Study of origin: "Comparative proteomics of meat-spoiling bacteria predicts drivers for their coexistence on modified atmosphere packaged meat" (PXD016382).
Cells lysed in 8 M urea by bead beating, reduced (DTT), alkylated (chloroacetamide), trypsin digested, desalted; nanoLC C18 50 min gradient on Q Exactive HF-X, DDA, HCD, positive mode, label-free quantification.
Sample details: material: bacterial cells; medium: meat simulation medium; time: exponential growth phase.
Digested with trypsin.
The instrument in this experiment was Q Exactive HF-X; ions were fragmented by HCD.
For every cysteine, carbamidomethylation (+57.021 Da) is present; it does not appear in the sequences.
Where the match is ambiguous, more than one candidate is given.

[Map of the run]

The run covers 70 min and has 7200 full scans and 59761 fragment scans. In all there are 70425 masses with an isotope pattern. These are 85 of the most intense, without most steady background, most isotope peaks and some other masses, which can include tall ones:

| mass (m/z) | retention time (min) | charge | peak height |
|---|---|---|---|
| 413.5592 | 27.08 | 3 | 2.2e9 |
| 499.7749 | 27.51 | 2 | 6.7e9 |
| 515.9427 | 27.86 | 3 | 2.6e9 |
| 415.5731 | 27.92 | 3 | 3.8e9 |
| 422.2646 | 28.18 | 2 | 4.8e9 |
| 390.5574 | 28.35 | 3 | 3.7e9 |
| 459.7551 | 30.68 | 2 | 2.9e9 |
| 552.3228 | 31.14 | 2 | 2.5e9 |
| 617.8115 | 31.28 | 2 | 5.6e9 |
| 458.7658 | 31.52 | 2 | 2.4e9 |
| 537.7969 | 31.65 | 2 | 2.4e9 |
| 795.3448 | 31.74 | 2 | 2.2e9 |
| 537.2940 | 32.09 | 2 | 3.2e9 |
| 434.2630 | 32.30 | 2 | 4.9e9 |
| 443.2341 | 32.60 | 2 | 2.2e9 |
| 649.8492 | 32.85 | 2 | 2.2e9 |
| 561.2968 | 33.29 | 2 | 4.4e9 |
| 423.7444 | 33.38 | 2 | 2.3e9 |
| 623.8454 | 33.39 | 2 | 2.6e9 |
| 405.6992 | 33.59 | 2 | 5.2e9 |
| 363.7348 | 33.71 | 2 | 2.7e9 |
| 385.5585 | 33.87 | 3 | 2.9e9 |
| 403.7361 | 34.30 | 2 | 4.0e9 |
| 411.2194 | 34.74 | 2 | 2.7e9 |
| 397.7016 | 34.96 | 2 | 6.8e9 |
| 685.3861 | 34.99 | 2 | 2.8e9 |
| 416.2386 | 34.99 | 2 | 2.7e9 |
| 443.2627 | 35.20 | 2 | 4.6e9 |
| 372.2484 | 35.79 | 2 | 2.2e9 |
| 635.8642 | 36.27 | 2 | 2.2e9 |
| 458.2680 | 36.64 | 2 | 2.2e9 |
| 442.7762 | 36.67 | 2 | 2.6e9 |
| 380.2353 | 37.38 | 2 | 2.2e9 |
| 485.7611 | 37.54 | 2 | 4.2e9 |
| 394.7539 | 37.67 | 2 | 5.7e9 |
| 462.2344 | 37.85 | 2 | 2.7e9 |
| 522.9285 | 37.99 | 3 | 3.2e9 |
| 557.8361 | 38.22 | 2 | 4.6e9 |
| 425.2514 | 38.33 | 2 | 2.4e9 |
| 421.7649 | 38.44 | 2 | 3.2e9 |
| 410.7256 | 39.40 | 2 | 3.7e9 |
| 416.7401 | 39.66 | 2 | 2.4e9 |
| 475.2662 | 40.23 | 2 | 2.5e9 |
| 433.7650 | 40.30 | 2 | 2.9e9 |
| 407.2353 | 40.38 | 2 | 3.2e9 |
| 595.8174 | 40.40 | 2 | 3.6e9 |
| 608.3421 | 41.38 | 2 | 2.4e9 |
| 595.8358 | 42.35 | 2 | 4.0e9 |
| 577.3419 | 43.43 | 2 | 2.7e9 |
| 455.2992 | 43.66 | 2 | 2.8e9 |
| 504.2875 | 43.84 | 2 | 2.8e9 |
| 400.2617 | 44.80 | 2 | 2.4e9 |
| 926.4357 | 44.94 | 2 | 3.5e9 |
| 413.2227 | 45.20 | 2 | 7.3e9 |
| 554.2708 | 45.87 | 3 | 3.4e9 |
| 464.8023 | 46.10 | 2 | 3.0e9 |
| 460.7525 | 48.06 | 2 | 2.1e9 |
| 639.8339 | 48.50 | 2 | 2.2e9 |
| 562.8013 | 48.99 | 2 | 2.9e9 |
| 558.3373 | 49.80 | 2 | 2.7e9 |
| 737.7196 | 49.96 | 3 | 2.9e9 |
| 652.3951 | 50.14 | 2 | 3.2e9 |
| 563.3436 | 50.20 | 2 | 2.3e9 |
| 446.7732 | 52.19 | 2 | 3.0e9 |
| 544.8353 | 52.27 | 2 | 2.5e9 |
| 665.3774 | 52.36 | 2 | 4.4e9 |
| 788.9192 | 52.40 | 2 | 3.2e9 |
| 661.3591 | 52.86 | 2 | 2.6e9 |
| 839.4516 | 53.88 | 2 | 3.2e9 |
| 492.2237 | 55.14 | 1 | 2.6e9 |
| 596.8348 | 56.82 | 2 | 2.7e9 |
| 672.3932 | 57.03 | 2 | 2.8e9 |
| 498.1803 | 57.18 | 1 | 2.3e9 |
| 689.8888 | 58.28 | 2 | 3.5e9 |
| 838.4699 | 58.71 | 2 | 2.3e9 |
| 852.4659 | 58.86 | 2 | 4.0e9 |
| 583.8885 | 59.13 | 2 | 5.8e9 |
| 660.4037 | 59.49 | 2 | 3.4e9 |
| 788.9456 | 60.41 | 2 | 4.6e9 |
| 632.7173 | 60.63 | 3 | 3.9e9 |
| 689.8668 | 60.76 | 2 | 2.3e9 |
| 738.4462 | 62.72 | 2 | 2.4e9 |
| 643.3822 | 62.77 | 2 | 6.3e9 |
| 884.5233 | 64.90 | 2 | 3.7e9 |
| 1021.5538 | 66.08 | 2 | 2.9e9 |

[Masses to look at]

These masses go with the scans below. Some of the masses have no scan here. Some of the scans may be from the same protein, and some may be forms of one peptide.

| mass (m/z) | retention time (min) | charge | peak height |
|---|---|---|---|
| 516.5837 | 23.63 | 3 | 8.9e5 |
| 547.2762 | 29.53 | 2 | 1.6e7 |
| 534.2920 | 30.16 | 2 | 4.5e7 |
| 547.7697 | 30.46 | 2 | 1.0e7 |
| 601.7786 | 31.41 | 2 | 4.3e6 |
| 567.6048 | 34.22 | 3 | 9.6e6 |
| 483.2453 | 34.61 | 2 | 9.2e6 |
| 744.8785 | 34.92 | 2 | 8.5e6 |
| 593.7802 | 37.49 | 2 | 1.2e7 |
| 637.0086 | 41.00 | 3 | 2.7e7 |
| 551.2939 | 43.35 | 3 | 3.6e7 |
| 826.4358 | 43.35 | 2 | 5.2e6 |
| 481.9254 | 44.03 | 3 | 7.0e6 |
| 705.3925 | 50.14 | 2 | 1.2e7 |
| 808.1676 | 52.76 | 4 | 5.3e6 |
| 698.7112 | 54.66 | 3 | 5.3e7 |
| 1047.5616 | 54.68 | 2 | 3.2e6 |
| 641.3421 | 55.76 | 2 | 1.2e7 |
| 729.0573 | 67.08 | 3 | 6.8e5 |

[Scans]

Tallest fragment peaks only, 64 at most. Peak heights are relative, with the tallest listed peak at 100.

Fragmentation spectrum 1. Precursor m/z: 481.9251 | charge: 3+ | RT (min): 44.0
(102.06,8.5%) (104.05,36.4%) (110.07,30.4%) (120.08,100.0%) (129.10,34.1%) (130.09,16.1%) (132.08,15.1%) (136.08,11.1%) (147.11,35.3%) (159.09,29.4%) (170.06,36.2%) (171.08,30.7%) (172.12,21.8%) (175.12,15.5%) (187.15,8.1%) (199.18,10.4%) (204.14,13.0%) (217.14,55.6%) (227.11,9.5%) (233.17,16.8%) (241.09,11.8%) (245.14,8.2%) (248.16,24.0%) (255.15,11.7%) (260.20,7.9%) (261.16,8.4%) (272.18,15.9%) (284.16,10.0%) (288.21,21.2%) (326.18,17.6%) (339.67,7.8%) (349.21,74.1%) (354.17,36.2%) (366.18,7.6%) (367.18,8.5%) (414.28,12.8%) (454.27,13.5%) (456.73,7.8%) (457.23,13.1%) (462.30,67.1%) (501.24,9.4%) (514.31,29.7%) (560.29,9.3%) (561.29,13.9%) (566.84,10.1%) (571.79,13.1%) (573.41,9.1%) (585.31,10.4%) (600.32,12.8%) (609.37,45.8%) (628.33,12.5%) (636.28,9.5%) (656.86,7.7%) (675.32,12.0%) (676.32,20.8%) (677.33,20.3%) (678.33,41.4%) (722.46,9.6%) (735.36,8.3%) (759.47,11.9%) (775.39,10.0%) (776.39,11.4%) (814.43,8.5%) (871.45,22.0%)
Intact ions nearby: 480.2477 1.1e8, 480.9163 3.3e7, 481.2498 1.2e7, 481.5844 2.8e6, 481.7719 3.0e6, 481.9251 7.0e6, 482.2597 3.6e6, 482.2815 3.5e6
Ion assignments: 175.12 = y1 +R; 288.21 = y2 +L; 514.31 = y4 +PE; 814.43 = y6 +HY; 871.45 = y7 +G; 600.32 = y10^2+ +NTL; 656.86 = y11^2+ +L; 245.14 = b2 +ML; 456.73 = b8-H2O^2+; 217.14 = a2; 102.06 = imm. E; 104.05 = imm. M; 110.07 = imm. H; 136.08 = imm. Y
Leading candidate: MLNTLGHYPELR
Confidence: 99%

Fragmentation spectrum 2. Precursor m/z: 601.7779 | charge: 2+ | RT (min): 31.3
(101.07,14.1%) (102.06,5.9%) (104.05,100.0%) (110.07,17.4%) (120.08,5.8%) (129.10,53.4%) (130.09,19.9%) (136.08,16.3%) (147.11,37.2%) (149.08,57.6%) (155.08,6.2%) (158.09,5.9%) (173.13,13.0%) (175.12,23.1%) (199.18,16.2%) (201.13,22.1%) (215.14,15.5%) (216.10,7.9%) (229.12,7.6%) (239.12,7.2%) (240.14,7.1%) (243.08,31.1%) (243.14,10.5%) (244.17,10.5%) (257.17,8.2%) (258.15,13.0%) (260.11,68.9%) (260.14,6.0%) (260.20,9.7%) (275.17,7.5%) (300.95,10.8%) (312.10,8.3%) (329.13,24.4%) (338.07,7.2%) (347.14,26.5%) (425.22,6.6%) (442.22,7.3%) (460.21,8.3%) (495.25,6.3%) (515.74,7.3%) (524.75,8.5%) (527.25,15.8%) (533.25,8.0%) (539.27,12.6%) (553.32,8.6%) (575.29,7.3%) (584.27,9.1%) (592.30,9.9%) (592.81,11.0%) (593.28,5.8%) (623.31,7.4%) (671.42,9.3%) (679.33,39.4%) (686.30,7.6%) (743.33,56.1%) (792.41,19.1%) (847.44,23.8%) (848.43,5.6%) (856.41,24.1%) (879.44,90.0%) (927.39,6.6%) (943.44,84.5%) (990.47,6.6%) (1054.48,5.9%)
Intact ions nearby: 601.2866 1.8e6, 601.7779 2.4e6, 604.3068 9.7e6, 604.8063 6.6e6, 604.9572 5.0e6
Ion assignments: 175.12 = y1 +R; 425.22 = y3 +SY; 539.27 = y4 +N; 686.30 = y5 +M[Oxidation]; 743.33 = y6 +G; 856.41 = y7 +I; 943.44 = y8 +S; 260.11 = b2 +MQ; 347.14 = b3 +S; 158.09 = y1-NH3; 679.33 = y6-CH4SO; 792.41 = y7-CH4SO; 879.44 = y8-CH4SO; 1054.48 = y9-NH3; 527.25 = y9-H2O^2+; 243.08 = b2-NH3; 329.13 = b3-H2O; 442.22 = b4-H2O; 173.13 = SI-CO internal; 201.13 = SI internal; 216.10 = QS internal; 240.14 = SIG-H2O internal; 258.15 = SIG internal; 101.07 = imm. Q; 104.05 = imm. M; 136.08 = imm. Y
Leading candidate: MQSIGM[Oxidation]NSYR
Confidence: 99%

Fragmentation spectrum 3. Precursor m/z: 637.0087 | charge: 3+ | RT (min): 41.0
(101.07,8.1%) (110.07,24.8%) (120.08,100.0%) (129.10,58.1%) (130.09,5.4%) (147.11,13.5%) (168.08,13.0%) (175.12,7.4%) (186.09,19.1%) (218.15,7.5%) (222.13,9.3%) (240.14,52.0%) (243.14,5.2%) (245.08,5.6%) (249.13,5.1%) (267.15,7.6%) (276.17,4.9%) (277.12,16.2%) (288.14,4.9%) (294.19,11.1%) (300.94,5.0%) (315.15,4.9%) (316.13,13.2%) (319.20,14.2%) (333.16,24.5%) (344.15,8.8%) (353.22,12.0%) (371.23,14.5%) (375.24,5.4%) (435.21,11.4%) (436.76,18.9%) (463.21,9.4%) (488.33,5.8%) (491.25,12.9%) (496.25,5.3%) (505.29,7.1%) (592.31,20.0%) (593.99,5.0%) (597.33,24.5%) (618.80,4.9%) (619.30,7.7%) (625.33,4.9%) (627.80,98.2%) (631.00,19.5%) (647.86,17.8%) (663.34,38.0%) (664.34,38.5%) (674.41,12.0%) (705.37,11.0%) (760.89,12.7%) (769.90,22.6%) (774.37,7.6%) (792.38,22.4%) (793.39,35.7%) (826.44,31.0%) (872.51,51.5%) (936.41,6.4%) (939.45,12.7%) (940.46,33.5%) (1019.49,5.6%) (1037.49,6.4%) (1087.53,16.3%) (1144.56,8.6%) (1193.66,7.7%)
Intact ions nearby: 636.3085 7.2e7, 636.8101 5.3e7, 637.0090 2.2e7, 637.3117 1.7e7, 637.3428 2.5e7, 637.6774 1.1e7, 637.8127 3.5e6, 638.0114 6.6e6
Ion assignments: 175.12 = y1 +R; 276.17 = y2 +T; 375.24 = y3 +V; 488.33 = y4 +L; 674.41 = y5 +W; 872.51 = y7 +PT; 436.76 = y7^2+; 505.29 = y8^2+ +H; 1193.66 = y10 +PS; 597.33 = y10^2+; 647.86 = y11^2+ +T; 705.37 = y12^2+ +D; 769.90 = y13^2+ +E; 826.44 = y14^2+ +I; 593.99 = y15^3+ +K; 371.23 = b3 +EKI; 760.89 = y13-H2O^2+; 240.14 = b2-H2O; 353.22 = b3-H2O; 1019.49 = b9-H2O; 631.00 = p-H2O^3+; 110.07 = imm. H
Leading candidate: EKIEDTPSHPTWLVTR
Confidence: 99%
Probably mixed in: QGFFEATGDTAK, 2+, precursor 636.31. Ions: 147.11 = y1; 186.09 = b2; 218.15 = y2; 319.20 = y3; 333.16 = b3; 491.25 = y5; 592.31 = y6; 663.34 = y7; 792.38 = y8; 939.45 = y9

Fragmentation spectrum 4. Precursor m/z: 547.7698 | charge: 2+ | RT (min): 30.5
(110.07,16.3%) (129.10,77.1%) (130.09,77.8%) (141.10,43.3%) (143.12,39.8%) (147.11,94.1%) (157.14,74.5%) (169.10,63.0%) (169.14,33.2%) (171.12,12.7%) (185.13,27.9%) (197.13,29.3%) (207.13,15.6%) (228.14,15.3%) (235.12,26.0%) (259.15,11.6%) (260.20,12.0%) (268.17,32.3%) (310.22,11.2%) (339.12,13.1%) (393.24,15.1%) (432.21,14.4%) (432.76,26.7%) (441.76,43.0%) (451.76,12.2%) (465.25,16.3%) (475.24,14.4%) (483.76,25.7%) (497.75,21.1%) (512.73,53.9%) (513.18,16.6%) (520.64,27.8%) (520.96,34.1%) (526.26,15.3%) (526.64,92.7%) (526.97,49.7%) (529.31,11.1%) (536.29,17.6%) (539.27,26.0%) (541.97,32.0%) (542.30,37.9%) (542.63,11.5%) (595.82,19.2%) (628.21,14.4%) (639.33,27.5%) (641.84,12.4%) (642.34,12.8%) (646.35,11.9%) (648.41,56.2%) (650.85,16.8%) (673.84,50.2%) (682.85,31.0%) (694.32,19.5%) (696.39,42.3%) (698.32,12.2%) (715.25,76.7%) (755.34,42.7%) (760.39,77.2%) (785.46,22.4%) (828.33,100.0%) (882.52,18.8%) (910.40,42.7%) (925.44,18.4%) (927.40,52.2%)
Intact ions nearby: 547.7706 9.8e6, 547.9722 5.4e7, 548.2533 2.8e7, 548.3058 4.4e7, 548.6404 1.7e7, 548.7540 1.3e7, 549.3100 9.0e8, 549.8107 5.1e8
Ion assignments: 147.11 = y1 +K; 465.25 = y4 +GFN; 694.32 = y6 +NN[Deamidated]; 910.40 = y8 +SE; 185.13 = b2 +AL; 129.10 = y1-H2O; 130.09 = y1-NH3; 157.14 = a2
Leading candidate: ALSENN[Deamidated]GFNK
Confidence: 50%
Not ruled out: ALSEN[Deamidated]NGFNK (confidence 5%)
Too few site-determining ions to place the modification firmly.

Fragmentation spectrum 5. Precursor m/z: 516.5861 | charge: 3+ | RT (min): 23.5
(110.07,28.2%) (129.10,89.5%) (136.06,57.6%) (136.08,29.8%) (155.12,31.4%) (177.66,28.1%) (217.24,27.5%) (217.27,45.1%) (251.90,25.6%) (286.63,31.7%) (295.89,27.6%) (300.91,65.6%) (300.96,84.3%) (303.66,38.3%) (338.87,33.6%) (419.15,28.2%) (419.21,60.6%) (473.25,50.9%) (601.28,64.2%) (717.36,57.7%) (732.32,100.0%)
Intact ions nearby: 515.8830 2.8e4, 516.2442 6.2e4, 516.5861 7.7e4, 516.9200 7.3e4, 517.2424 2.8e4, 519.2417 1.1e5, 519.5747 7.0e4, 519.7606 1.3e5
Ion assignments: no assignments
Leading candidate: no peptide assigned

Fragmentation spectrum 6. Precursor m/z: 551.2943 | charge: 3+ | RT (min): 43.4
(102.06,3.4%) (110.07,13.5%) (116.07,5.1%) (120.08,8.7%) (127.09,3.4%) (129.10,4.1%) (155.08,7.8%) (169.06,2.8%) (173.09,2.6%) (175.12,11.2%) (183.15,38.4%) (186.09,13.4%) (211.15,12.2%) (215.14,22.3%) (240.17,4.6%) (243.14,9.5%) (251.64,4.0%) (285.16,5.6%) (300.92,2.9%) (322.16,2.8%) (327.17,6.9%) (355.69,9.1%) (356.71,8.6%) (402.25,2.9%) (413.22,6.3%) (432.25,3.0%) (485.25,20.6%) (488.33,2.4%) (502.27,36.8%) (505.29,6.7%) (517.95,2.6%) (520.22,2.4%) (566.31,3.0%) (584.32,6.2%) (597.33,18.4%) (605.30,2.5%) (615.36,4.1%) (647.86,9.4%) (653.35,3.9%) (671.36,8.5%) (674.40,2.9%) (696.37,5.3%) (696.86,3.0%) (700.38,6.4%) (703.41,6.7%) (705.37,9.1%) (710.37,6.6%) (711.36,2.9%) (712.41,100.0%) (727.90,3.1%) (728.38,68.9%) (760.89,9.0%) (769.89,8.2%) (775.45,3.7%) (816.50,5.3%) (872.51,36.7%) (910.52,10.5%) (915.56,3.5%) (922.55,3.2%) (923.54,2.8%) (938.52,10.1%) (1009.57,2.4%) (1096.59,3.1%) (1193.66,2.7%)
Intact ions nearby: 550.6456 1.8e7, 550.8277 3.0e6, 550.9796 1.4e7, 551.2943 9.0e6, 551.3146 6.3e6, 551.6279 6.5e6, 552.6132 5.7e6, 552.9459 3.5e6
Against scan 3, this peptide measures about 257.14 Da lighter. Recurring here: scan 3's y5, y7, y8^2+, y10, y10^2+, y11^2+, y12^2+ and y13^2+.
Ion assignments: 175.12 = y1 +R; 488.33 = y4 +LVT; 674.40 = y5 +W; 775.45 = y6 +T; 872.51 = y7 +P; 1009.57 = y8 +H; 505.29 = y8^2+; 1096.59 = y9 +S; 1193.66 = y10 +P; 597.33 = y10^2+; 647.86 = y11^2+ +T; 705.37 = y12^2+ +D; 769.89 = y13^2+ +E; 243.14 = b2 +IE; 696.37 = y12-H2O^2+; 696.86 = y12-NH3^2+; 760.89 = y13-H2O^2+; 215.14 = a2; 322.16 = PSH internal; 102.06 = imm. E; 110.07 = imm. H
Leading candidate: IEDTPSHPTWLVTR
Confidence: 99%
Probably mixed in: RAGAEVSGPIPLPTER, 3+, precursor 550.65. Ions: 485.25 = b5; 502.27 = y4; 584.32 = b6; 615.36 = y5; 671.36 = b7; 712.41 = y6; 728.38 = b8; 922.55 = y8; 938.52 = b10

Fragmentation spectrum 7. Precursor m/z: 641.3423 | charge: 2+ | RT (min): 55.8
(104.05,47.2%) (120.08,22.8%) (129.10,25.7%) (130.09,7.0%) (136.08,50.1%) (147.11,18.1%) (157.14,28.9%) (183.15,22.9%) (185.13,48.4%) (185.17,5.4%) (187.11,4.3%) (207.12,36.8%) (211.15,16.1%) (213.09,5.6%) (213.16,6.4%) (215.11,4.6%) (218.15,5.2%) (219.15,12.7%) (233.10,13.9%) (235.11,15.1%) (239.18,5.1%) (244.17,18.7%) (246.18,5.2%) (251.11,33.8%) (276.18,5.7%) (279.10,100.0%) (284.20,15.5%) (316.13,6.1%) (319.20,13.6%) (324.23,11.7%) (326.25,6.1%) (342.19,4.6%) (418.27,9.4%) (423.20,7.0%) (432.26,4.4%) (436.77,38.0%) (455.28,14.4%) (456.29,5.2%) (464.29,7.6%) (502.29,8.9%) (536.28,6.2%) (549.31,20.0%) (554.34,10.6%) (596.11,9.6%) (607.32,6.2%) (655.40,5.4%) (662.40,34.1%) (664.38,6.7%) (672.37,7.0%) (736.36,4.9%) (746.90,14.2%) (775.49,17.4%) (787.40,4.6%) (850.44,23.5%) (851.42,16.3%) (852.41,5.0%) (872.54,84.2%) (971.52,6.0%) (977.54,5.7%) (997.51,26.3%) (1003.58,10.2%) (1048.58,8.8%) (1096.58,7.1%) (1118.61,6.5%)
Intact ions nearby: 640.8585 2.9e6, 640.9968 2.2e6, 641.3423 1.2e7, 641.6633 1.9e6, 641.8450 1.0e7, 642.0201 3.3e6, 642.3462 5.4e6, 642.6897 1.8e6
Ion assignments: 147.11 = y1 +K; 218.15 = y2 +A; 319.20 = y3 +T; 418.27 = y4 +V; 549.31 = y5 +M; 662.40 = y6 +I; 775.49 = y7 +I; 872.54 = y8 +P; 436.77 = y8^2+; 1003.58 = y9 +M; 502.29 = y9^2+; 1118.61 = y10 +D; 279.10 = b2 +YD; 129.10 = y1-H2O; 130.09 = y1-NH3; 251.11 = a2; 183.15 = PI-CO internal; 211.15 = PI internal; 324.23 = PII internal; 342.19 = MPI internal; 455.28 = MPII internal; 554.34 = PIIMV internal; 655.40 = PIIMVT internal; 104.05 = imm. M; 136.08 = imm. Y
Leading candidate: YDMPIIMVTAK
Confidence: 99%
Probably mixed in: DKLVESIADVDEAIM[Oxidation]EK, 3+, precursor 641.00. Ions: 423.20 = y3; 456.29 = b4; 536.28 = y4; 607.32 = y5; 672.37 = b6; 736.36 = y6; 971.52 = b9

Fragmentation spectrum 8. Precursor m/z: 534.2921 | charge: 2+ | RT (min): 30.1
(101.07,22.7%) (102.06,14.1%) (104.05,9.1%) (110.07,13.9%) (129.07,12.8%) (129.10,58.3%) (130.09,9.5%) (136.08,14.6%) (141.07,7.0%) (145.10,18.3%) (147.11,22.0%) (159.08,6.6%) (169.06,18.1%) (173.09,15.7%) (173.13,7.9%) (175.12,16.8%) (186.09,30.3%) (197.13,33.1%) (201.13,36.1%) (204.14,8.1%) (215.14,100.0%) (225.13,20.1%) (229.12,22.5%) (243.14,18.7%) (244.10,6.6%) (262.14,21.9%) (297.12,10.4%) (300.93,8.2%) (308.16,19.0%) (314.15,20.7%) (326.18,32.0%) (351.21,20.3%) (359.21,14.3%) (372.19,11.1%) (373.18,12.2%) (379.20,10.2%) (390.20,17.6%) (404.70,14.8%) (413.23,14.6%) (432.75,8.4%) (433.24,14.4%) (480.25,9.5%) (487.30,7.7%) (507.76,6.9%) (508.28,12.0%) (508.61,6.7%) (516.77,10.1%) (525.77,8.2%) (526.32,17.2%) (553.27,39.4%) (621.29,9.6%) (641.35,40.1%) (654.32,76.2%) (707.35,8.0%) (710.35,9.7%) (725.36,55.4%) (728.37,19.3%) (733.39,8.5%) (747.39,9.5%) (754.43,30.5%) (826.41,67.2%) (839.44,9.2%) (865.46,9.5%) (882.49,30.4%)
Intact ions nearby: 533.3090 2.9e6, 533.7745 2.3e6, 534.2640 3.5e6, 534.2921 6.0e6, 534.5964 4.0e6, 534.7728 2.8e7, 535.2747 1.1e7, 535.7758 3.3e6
Ion assignments: 175.12 = y1 +R; 413.23 = y3 +TH; 526.32 = y4 +L; 641.35 = y5 +D; 754.43 = y6 +I; 882.49 = y7 +Q; 186.09 = b2 +GQ; 314.15 = b3 +Q; 865.46 = y7-NH3; 432.75 = y7-H2O^2+; 433.24 = y7-NH3^2+; 169.06 = b2-NH3; 297.12 = b3-NH3; 101.07 = imm. Q; 110.07 = imm. H
Leading candidate: GQQIDLTHR
Confidence: 99%

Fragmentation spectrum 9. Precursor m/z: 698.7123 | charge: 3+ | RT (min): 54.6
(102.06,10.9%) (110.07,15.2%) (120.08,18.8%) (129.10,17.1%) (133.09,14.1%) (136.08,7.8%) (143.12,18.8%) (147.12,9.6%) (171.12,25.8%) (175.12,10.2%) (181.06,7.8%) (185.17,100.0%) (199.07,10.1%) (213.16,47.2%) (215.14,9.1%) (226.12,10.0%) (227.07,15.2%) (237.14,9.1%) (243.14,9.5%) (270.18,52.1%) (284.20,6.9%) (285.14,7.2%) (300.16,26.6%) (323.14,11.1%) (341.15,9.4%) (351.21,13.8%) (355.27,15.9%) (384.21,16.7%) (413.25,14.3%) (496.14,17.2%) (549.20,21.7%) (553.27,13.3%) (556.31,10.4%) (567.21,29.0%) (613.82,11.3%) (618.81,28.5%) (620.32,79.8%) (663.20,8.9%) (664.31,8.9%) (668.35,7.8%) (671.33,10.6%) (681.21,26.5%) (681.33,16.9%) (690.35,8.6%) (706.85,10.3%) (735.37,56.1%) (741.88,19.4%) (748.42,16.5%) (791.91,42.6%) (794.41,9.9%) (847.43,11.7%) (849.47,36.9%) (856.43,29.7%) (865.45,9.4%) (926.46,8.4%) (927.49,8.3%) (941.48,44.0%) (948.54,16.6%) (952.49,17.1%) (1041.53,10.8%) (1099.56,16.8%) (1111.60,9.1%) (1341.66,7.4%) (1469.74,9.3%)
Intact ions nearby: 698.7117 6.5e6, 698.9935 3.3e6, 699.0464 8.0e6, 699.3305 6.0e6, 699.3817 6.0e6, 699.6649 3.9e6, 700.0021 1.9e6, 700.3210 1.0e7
Ion assignments: 175.12 = y1 +R; 620.32 = y5; 748.42 = y6 +K; 849.47 = y7 +T; 948.54 = y8 +V; 1111.60 = y9 +Y; 556.31 = y9^2+; 613.82 = y10^2+ +D; 1341.66 = y11 +D; 671.33 = y11^2+; 706.85 = y12^2+ +A; 735.37 = y13^2+ +G; 791.91 = y14^2+ +L; 856.43 = y15^2+ +E; 941.48 = y17^2+ +GL; 213.16 = b2 +VL; 270.18 = b3 +G; 847.43 = y15-H2O^2+; 185.17 = a2; 143.12 = LG-CO internal; 171.12 = LG internal; 215.14 = LE-CO internal; 243.14 = LE internal; 284.20 = LGL internal; 300.16 = GLE internal; 413.25 = LGLE internal; 102.06 = imm. E; 120.08 = imm. F; 136.08 = imm. Y
Leading candidate: VLGLELGADDYVTKPFSNR
Confidence: 99%

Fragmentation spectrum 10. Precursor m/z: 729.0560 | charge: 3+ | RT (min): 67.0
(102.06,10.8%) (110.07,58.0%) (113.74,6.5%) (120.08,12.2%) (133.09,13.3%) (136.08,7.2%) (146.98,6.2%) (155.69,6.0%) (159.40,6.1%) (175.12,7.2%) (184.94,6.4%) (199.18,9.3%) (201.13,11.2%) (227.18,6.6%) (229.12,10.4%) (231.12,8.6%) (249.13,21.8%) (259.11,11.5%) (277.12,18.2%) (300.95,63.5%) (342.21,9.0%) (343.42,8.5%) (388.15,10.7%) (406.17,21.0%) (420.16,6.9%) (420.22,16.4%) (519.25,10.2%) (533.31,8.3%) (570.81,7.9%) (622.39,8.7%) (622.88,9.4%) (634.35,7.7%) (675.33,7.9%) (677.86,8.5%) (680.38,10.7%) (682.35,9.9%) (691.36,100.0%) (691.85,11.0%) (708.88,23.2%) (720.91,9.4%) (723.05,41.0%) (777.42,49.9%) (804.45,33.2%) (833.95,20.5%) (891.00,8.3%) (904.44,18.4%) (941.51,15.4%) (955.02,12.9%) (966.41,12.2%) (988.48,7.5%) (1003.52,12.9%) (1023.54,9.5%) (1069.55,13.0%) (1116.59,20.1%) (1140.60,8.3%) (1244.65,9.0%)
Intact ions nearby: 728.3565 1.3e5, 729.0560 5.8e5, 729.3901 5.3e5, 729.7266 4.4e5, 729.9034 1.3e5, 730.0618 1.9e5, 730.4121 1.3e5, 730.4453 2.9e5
Ion assignments: 175.12 = y1 +R; 634.35 = y5; 691.36 = y6 +G; 804.45 = y7 +I; 941.51 = y8 +H; 1140.60 = y10 +AQ; 570.81 = y10^2+; 708.88 = y12^2+ +YL; 777.42 = y13^2+ +H; 833.95 = y14^2+ +L; 955.02 = y16^2+ +EL; 277.12 = b2 +EF; 406.17 = b3 +E; 519.25 = b4 +L; 1116.59 = b9; 1244.65 = b10 +Q; 259.11 = b2-H2O; 388.15 = b3-H2O; 682.35 = b11-H2O^2+; 102.06 = a1; 249.13 = a2; 723.05 = p-H2O^3+; 199.18 = LL-CO internal; 227.18 = LL internal; 231.12 = VM internal; 110.07 = imm. H; 120.08 = imm. F; 136.08 = imm. Y
Leading candidate: EFELLHYLAQHIGQVMTR
Confidence: 99%

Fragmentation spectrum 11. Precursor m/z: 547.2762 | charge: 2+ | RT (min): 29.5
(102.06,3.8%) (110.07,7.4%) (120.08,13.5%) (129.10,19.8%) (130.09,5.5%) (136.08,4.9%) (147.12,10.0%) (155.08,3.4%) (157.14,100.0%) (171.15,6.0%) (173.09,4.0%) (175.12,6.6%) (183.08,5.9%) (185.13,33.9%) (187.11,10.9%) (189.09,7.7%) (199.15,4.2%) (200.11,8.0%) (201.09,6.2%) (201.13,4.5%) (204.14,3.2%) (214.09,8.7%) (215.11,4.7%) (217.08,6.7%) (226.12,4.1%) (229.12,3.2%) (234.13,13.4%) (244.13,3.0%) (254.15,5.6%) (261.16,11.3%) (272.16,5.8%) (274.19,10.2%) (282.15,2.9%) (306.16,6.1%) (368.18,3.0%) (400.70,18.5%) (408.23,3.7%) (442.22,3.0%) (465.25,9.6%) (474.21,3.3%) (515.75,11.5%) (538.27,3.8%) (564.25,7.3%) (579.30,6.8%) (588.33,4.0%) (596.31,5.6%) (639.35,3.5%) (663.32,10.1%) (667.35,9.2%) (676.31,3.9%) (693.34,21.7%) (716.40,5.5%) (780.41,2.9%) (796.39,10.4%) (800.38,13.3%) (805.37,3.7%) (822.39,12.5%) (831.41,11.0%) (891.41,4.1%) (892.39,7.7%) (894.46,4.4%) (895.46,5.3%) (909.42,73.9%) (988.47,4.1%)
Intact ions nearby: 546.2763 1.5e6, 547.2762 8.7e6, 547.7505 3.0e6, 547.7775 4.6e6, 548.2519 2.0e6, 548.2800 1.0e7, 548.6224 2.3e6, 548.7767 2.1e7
Ion assignments: 147.12 = y1 +K; 261.16 = y2 +N; 408.23 = y3 +F; 465.25 = y4 +G; 579.30 = y5 +N; 693.34 = y6 +N; 822.39 = y7 +E; 909.42 = y8 +S; 185.13 = b2 +AL; 272.16 = b3 +S; 129.10 = y1-H2O; 130.09 = y1-NH3; 244.13 = y2-NH3; 676.31 = y6-NH3; 891.41 = y8-H2O; 892.39 = y8-NH3; 254.15 = b3-H2O; 157.14 = a2; 538.27 = p-H2O^2+; 189.09 = SE-CO internal; 201.13 = LS internal; 217.08 = SE internal; 102.06 = imm. E; 120.08 = imm. F
Leading candidate: ALSENNGFNK
Confidence: 99%

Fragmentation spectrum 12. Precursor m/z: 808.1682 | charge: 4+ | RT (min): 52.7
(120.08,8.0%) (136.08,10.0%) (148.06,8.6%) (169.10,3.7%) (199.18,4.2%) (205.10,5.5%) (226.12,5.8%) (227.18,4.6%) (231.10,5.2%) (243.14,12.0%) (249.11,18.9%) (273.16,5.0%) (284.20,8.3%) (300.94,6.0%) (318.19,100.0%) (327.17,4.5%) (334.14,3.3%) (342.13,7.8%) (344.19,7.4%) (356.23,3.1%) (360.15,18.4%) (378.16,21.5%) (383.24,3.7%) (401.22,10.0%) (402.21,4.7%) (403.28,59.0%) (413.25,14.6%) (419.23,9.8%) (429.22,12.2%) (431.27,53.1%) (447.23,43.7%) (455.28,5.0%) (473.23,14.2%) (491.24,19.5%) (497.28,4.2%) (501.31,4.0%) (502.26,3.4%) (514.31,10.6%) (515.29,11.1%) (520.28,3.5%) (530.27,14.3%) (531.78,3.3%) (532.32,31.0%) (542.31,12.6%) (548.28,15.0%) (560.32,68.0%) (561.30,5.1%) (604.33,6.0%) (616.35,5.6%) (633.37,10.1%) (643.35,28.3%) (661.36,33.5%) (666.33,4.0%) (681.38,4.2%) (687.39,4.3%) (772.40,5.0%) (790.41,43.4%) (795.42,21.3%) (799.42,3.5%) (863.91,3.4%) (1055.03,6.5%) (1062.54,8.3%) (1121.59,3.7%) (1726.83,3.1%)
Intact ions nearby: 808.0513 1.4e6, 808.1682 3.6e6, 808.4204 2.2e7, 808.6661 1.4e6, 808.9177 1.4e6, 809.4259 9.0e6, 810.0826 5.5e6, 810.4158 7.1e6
Ion assignments: 501.31 = y4; 687.39 = y5 +W; 1062.54 = y8 +PYD; 531.78 = y8^2+; 1726.83 = y14; 863.91 = y14^2+; 1055.03 = y18^2+; 455.28 = b4; 681.38 = b6 +PE; 795.42 = b7 +N; 1121.59 = b10 +PQT; 561.30 = b10^2+; 502.26 = b9-NH3^2+; 120.08 = imm. F; 136.08 = imm. Y
Leading candidate: RVQAPENPQTPALTPADFYAPYDWPEKK
Confidence: 90%

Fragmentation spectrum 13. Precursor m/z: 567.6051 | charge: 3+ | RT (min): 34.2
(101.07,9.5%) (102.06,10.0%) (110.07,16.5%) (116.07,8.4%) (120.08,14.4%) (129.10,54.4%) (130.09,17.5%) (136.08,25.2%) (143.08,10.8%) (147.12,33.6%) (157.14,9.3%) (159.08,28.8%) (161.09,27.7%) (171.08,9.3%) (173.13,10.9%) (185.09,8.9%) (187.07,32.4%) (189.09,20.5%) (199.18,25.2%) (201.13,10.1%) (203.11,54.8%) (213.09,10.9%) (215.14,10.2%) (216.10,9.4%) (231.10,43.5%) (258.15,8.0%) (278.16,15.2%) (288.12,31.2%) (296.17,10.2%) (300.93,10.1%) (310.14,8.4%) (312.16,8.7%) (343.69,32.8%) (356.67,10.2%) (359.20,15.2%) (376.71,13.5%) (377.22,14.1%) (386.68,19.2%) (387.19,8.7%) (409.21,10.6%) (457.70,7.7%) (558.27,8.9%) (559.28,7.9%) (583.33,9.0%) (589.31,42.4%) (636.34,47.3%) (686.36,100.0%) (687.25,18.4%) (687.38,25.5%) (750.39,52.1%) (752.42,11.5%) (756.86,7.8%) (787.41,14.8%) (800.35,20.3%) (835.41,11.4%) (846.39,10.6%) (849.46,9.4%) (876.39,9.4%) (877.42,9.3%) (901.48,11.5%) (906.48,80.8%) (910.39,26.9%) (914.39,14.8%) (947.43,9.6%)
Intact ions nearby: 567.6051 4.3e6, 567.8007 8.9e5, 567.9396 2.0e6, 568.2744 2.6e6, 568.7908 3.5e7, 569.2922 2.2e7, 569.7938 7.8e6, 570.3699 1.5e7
Ion assignments: 147.12 = y1 +K; 278.16 = y2 +M; 377.22 = y3 +V; 589.31 = y5 +PD; 686.36 = y6 +P; 343.69 = y6^2+; 787.41 = y7 +T; 756.86 = y14^2+; 189.09 = b2 +TS; 800.35 = b8; 914.39 = b9 +N; 457.70 = b9^2+; 129.10 = y1-H2O; 130.09 = y1-NH3; 171.08 = b2-H2O; 161.09 = a2; 296.17 = TPP internal; 310.14 = PPD internal; 312.16 = PDV internal; 409.21 = PPDV internal; 110.07 = imm. H
Leading candidate: TSGSHGCINTPPDVMK
Confidence: 99%

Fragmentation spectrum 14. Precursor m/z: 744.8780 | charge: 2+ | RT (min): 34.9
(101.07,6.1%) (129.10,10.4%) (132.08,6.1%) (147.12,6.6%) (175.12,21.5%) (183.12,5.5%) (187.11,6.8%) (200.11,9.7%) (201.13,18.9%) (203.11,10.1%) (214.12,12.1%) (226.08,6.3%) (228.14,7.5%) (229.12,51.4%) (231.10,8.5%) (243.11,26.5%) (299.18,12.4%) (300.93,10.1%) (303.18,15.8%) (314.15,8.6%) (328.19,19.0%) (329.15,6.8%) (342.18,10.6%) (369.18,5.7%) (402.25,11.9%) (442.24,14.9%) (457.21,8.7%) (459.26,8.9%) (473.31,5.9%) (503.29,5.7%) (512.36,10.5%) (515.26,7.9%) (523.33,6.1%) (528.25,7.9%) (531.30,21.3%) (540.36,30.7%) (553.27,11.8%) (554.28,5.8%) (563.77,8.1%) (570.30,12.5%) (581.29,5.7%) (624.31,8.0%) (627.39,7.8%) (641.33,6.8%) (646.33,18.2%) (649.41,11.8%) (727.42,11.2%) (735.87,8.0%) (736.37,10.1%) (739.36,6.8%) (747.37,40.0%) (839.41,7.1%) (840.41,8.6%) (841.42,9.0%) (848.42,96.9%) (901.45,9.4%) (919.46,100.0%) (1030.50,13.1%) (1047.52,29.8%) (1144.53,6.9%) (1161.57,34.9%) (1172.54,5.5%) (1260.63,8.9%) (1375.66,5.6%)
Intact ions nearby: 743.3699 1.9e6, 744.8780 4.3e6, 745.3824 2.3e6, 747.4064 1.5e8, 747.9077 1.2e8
Ion assignments: 175.12 = y1 +R; 303.18 = y2 +Q; 402.25 = y3 +V; 531.30 = y4 +E; 646.33 = y5 +D; 747.37 = y6 +T; 848.42 = y7 +T; 919.46 = y8 +A; 1047.52 = y9 +Q; 1161.57 = y10 +N; 581.29 = y10^2+; 1260.63 = y11 +V; 1375.66 = y12 +D; 229.12 = b2 +ID; 328.19 = b3 +V; 442.24 = b4 +N; 570.30 = b5 +Q; 641.33 = b6 +A; 901.45 = y8-H2O; 1030.50 = y9-NH3; 515.26 = y9-H2O^2+; 1144.53 = y10-NH3; 553.27 = b5-NH3; 624.31 = b6-NH3; 201.13 = a2; 735.87 = p-H2O^2+; 736.37 = p-NH3^2+; 200.11 = QA internal; 203.11 = TT internal; 214.12 = VN internal; 228.14 = VQ internal; 243.11 = NQ internal; 314.15 = NQA internal; 329.15 = DVN internal; 342.18 = VNQ internal; 457.21 = DVNQ internal; 101.07 = imm. Q
Leading candidate: IDVNQATTDEVQR
Confidence: 99%

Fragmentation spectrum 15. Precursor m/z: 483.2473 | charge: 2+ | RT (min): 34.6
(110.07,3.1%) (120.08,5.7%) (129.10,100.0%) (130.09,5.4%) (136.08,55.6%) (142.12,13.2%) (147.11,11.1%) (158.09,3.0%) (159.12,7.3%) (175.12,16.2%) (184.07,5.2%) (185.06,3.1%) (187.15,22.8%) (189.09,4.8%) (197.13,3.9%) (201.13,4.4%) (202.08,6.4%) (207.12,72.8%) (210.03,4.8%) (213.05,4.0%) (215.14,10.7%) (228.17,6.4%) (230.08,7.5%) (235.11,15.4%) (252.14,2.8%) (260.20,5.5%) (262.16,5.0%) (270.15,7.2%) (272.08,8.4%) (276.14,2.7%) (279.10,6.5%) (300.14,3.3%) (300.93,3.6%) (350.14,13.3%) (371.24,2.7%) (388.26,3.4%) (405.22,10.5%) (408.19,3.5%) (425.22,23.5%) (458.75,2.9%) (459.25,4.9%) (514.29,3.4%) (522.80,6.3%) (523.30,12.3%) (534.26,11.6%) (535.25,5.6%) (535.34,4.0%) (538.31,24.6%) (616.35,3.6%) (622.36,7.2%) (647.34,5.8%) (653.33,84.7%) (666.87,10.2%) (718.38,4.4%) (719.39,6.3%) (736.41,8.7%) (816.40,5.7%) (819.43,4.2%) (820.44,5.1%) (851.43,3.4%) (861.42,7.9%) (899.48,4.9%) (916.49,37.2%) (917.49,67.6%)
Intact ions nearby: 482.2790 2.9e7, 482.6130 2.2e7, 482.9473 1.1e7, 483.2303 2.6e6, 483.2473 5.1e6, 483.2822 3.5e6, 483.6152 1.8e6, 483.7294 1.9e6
Ion assignments: 147.11 = y1 +K; 260.20 = y2 +I; 388.26 = y3 +Q; 622.36 = y5 +SF; 736.41 = y6 +N; 851.43 = y7 +D; 230.08 = b2 +ND; 129.10 = y1-H2O; 130.09 = y1-NH3; 371.24 = y3-NH3; 719.39 = y6-NH3; 213.05 = b2-NH3; 202.08 = a2; 120.08 = imm. F
Leading candidate: NDNSFQIK
Confidence: 90%
Probably mixed in: ITSVKPTALETER, 3+, precursor 482.28. Ions: 175.12 = y1; 215.14 = b2; 405.22 = y3; 534.26 = y4; 647.34 = y5; 718.38 = y6; 819.43 = y7; 916.49 = y8

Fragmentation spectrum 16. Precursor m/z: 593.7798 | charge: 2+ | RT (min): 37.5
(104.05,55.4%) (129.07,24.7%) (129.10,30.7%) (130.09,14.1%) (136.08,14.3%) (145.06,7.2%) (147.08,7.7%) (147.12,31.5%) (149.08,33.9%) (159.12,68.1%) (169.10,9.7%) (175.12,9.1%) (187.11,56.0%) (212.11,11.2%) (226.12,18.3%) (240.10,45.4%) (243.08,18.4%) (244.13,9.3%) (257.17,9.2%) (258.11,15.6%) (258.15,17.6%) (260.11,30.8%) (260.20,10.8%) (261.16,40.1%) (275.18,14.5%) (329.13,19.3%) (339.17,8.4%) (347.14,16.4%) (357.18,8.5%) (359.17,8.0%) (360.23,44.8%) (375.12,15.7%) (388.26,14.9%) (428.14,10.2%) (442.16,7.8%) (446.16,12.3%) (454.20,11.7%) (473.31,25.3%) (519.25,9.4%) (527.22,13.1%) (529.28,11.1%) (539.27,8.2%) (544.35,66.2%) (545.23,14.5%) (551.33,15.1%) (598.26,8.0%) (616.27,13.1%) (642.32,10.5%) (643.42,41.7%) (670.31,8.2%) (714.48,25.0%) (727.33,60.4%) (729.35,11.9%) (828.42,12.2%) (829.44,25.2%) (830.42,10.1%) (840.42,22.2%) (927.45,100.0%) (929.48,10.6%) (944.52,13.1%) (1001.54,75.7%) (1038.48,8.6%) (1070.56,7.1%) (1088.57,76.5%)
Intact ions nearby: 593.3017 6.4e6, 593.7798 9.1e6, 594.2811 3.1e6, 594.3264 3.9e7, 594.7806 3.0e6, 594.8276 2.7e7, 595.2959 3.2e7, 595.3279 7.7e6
Against scan 2, this peptide measures about 16.00 Da lighter. The peaks in common include that scan's b2, b3, y1 and y4. Shifted by that mass: scan 2's y5 to 670.31, y6 to 727.33, y7 to 840.42, y8 to 927.45.
Ion assignments: 175.12 = y1 +R; 539.27 = y4 +NSY; 670.31 = y5 +M; 727.33 = y6 +G; 840.42 = y7 +I; 927.45 = y8 +S; 260.11 = b2 +MQ; 347.14 = b3 +S; 1038.48 = y9-NH3; 519.25 = y9-H2O^2+; 243.08 = b2-NH3; 329.13 = b3-H2O; 258.15 = SIG internal; 104.05 = imm. M; 136.08 = imm. Y
Leading candidate: MQSIGMNSYR
Confidence: 99%
Probably mixed in: VSGDDAVAIVNK, 2+, precursor 594.33. Ions: 147.12 = y1; 187.11 = b2; 244.13 = b3; 261.16 = y2; 360.23 = y3; 473.31 = y4; 544.35 = y5; 545.23 = b6; 643.42 = y6; 828.42 = b9; 944.52 = y9; 1001.54 = y10; 1088.57 = y11

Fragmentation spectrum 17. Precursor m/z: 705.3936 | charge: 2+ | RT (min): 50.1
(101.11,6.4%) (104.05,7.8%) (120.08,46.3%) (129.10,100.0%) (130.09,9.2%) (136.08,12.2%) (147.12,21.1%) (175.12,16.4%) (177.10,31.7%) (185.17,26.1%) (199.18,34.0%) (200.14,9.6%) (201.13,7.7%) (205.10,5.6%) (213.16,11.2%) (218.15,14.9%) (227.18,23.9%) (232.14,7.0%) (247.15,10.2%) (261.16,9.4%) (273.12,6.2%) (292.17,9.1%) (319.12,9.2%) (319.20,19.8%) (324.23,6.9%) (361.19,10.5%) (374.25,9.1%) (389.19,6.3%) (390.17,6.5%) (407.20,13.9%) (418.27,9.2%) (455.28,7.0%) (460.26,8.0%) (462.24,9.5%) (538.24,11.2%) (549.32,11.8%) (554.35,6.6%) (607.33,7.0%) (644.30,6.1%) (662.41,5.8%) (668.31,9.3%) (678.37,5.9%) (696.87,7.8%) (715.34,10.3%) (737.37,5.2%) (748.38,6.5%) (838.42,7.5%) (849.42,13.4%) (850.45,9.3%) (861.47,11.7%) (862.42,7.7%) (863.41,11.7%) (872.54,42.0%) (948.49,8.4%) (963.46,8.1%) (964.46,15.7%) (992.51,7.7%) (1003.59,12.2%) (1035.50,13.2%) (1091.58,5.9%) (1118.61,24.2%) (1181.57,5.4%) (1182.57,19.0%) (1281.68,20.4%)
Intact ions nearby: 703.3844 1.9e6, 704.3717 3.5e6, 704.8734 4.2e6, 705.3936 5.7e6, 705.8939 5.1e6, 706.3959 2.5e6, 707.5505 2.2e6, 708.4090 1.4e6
Relative to scan 7, this peptide measures about 128.10 Da heavier. Shared peaks include that scan's y1, y2, y3, y4, y5, y8, y9 and y10. Moved by the same mass: scan 7's b2 to 407.20 (b3 here).
Ion assignments: 147.12 = y1 +K; 218.15 = y2 +A; 319.20 = y3 +T; 418.27 = y4 +V; 549.32 = y5 +M; 872.54 = y8 +PII; 1003.59 = y9 +M; 1118.61 = y10 +D; 1281.68 = y11 +Y; 292.17 = b2 +KY; 407.20 = b3 +D; 538.24 = b4 +M; 748.38 = b6 +PI; 861.47 = b7 +I; 992.51 = b8 +M; 1091.58 = b9 +V; 129.10 = y1-H2O; 130.09 = y1-NH3; 200.14 = y2-H2O; 201.13 = y2-NH3; 389.19 = b3-H2O; 101.11 = a1; 696.87 = p-NH3^2+; 324.23 = PII internal; 455.28 = MPII internal; 554.35 = PIIMV internal; 104.05 = imm. M; 136.08 = imm. Y
Leading candidate: KYDMPIIMVTAK
Confidence: 99%
Probably mixed in: IIFATFASNMHR, 2+, precursor 704.37. Ions: 175.12 = y1; 227.18 = b2; 374.25 = b3; 644.30 = y5; 715.34 = y6; 862.42 = y7; 963.46 = y8; 1181.57 = y10

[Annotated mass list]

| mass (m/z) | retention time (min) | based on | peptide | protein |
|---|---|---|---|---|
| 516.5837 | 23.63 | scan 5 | unassigned | - |
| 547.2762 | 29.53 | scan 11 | ALSENNGFNK | Glycoside hydrolase family 1 protein (A0A1D2KCZ2) |
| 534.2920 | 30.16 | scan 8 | GQQIDLTHR | walR |
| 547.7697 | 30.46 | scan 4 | ALSENN[Deamidated]GFNK (uncertain) | Glycoside hydrolase family 1 protein (A0A1D2KCZ2), if the peptide is right |
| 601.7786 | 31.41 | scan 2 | MQSIGM[Oxidation]NSYR | Glycoside hydrolase family 1 protein (A0A1D2KCZ2) |
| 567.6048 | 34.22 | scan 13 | TSGSHGCINTPPDVMK | L,D-TPase catalytic domain-containing protein (A0A2X0QY02) |
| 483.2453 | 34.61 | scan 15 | NDNSFQIK | L,D-TPase catalytic domain-containing protein (A0A2X0QY02) |
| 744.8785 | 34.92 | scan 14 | IDVNQATTDEVQR | recO |
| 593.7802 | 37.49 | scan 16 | MQSIGMNSYR | Glycoside hydrolase family 1 protein (A0A1D2KCZ2) |
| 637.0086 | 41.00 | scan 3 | EKIEDTPSHPTWLVTR | walR |
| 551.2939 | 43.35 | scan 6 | IEDTPSHPTWLVTR | walR |
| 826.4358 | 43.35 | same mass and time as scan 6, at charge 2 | IEDTPSHPTWLVTR | walR |
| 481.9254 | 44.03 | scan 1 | MLNTLGHYPELR | recO |
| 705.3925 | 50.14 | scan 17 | KYDMPIIMVTAK | walR |
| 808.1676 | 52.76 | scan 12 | RVQAPENPQTPALTPADFYAPYDWPEKK | Glycoside hydrolase family 1 protein (A0A1D2KCZ2) |
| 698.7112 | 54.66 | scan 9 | VLGLELGADDYVTKPFSNR | walR |
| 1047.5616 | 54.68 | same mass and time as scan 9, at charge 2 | VLGLELGADDYVTKPFSNR | walR |
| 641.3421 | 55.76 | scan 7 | YDMPIIMVTAK | walR |
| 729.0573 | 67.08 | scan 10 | EFELLHYLAQHIGQVMTR | walR |

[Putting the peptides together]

- Scans 1 and 14: 2 peptides of DNA repair protein RecO (recO, A0A1D2LHL8). These scans cover residues 138-149 and 207-219 of its 257 residues.
- Scans 2, 11, 12 and 16: 3 peptides of Glycoside hydrolase family 1 protein (CNY62_08035, A0A1D2KCZ2). These scans cover residues 67-76, 299-326 and 450-459 of its 459 residues. Scan 4 may belong here too.
- Scans 3, 6, 7, 8, 9, 10 and 17: 7 peptides of Transcriptional regulatory protein WalR (walR, A0A1D2KJT5). These scans cover residues 72-83, 90-108, 154-180 and 208-223 of its 236 residues.
- Scans 13 and 15: 2 peptides of L,D-TPase catalytic domain-containing protein (BTBSAS_40101, A0A2X0QY02). These scans cover residues 151-158 and 424-439 of its 454 residues.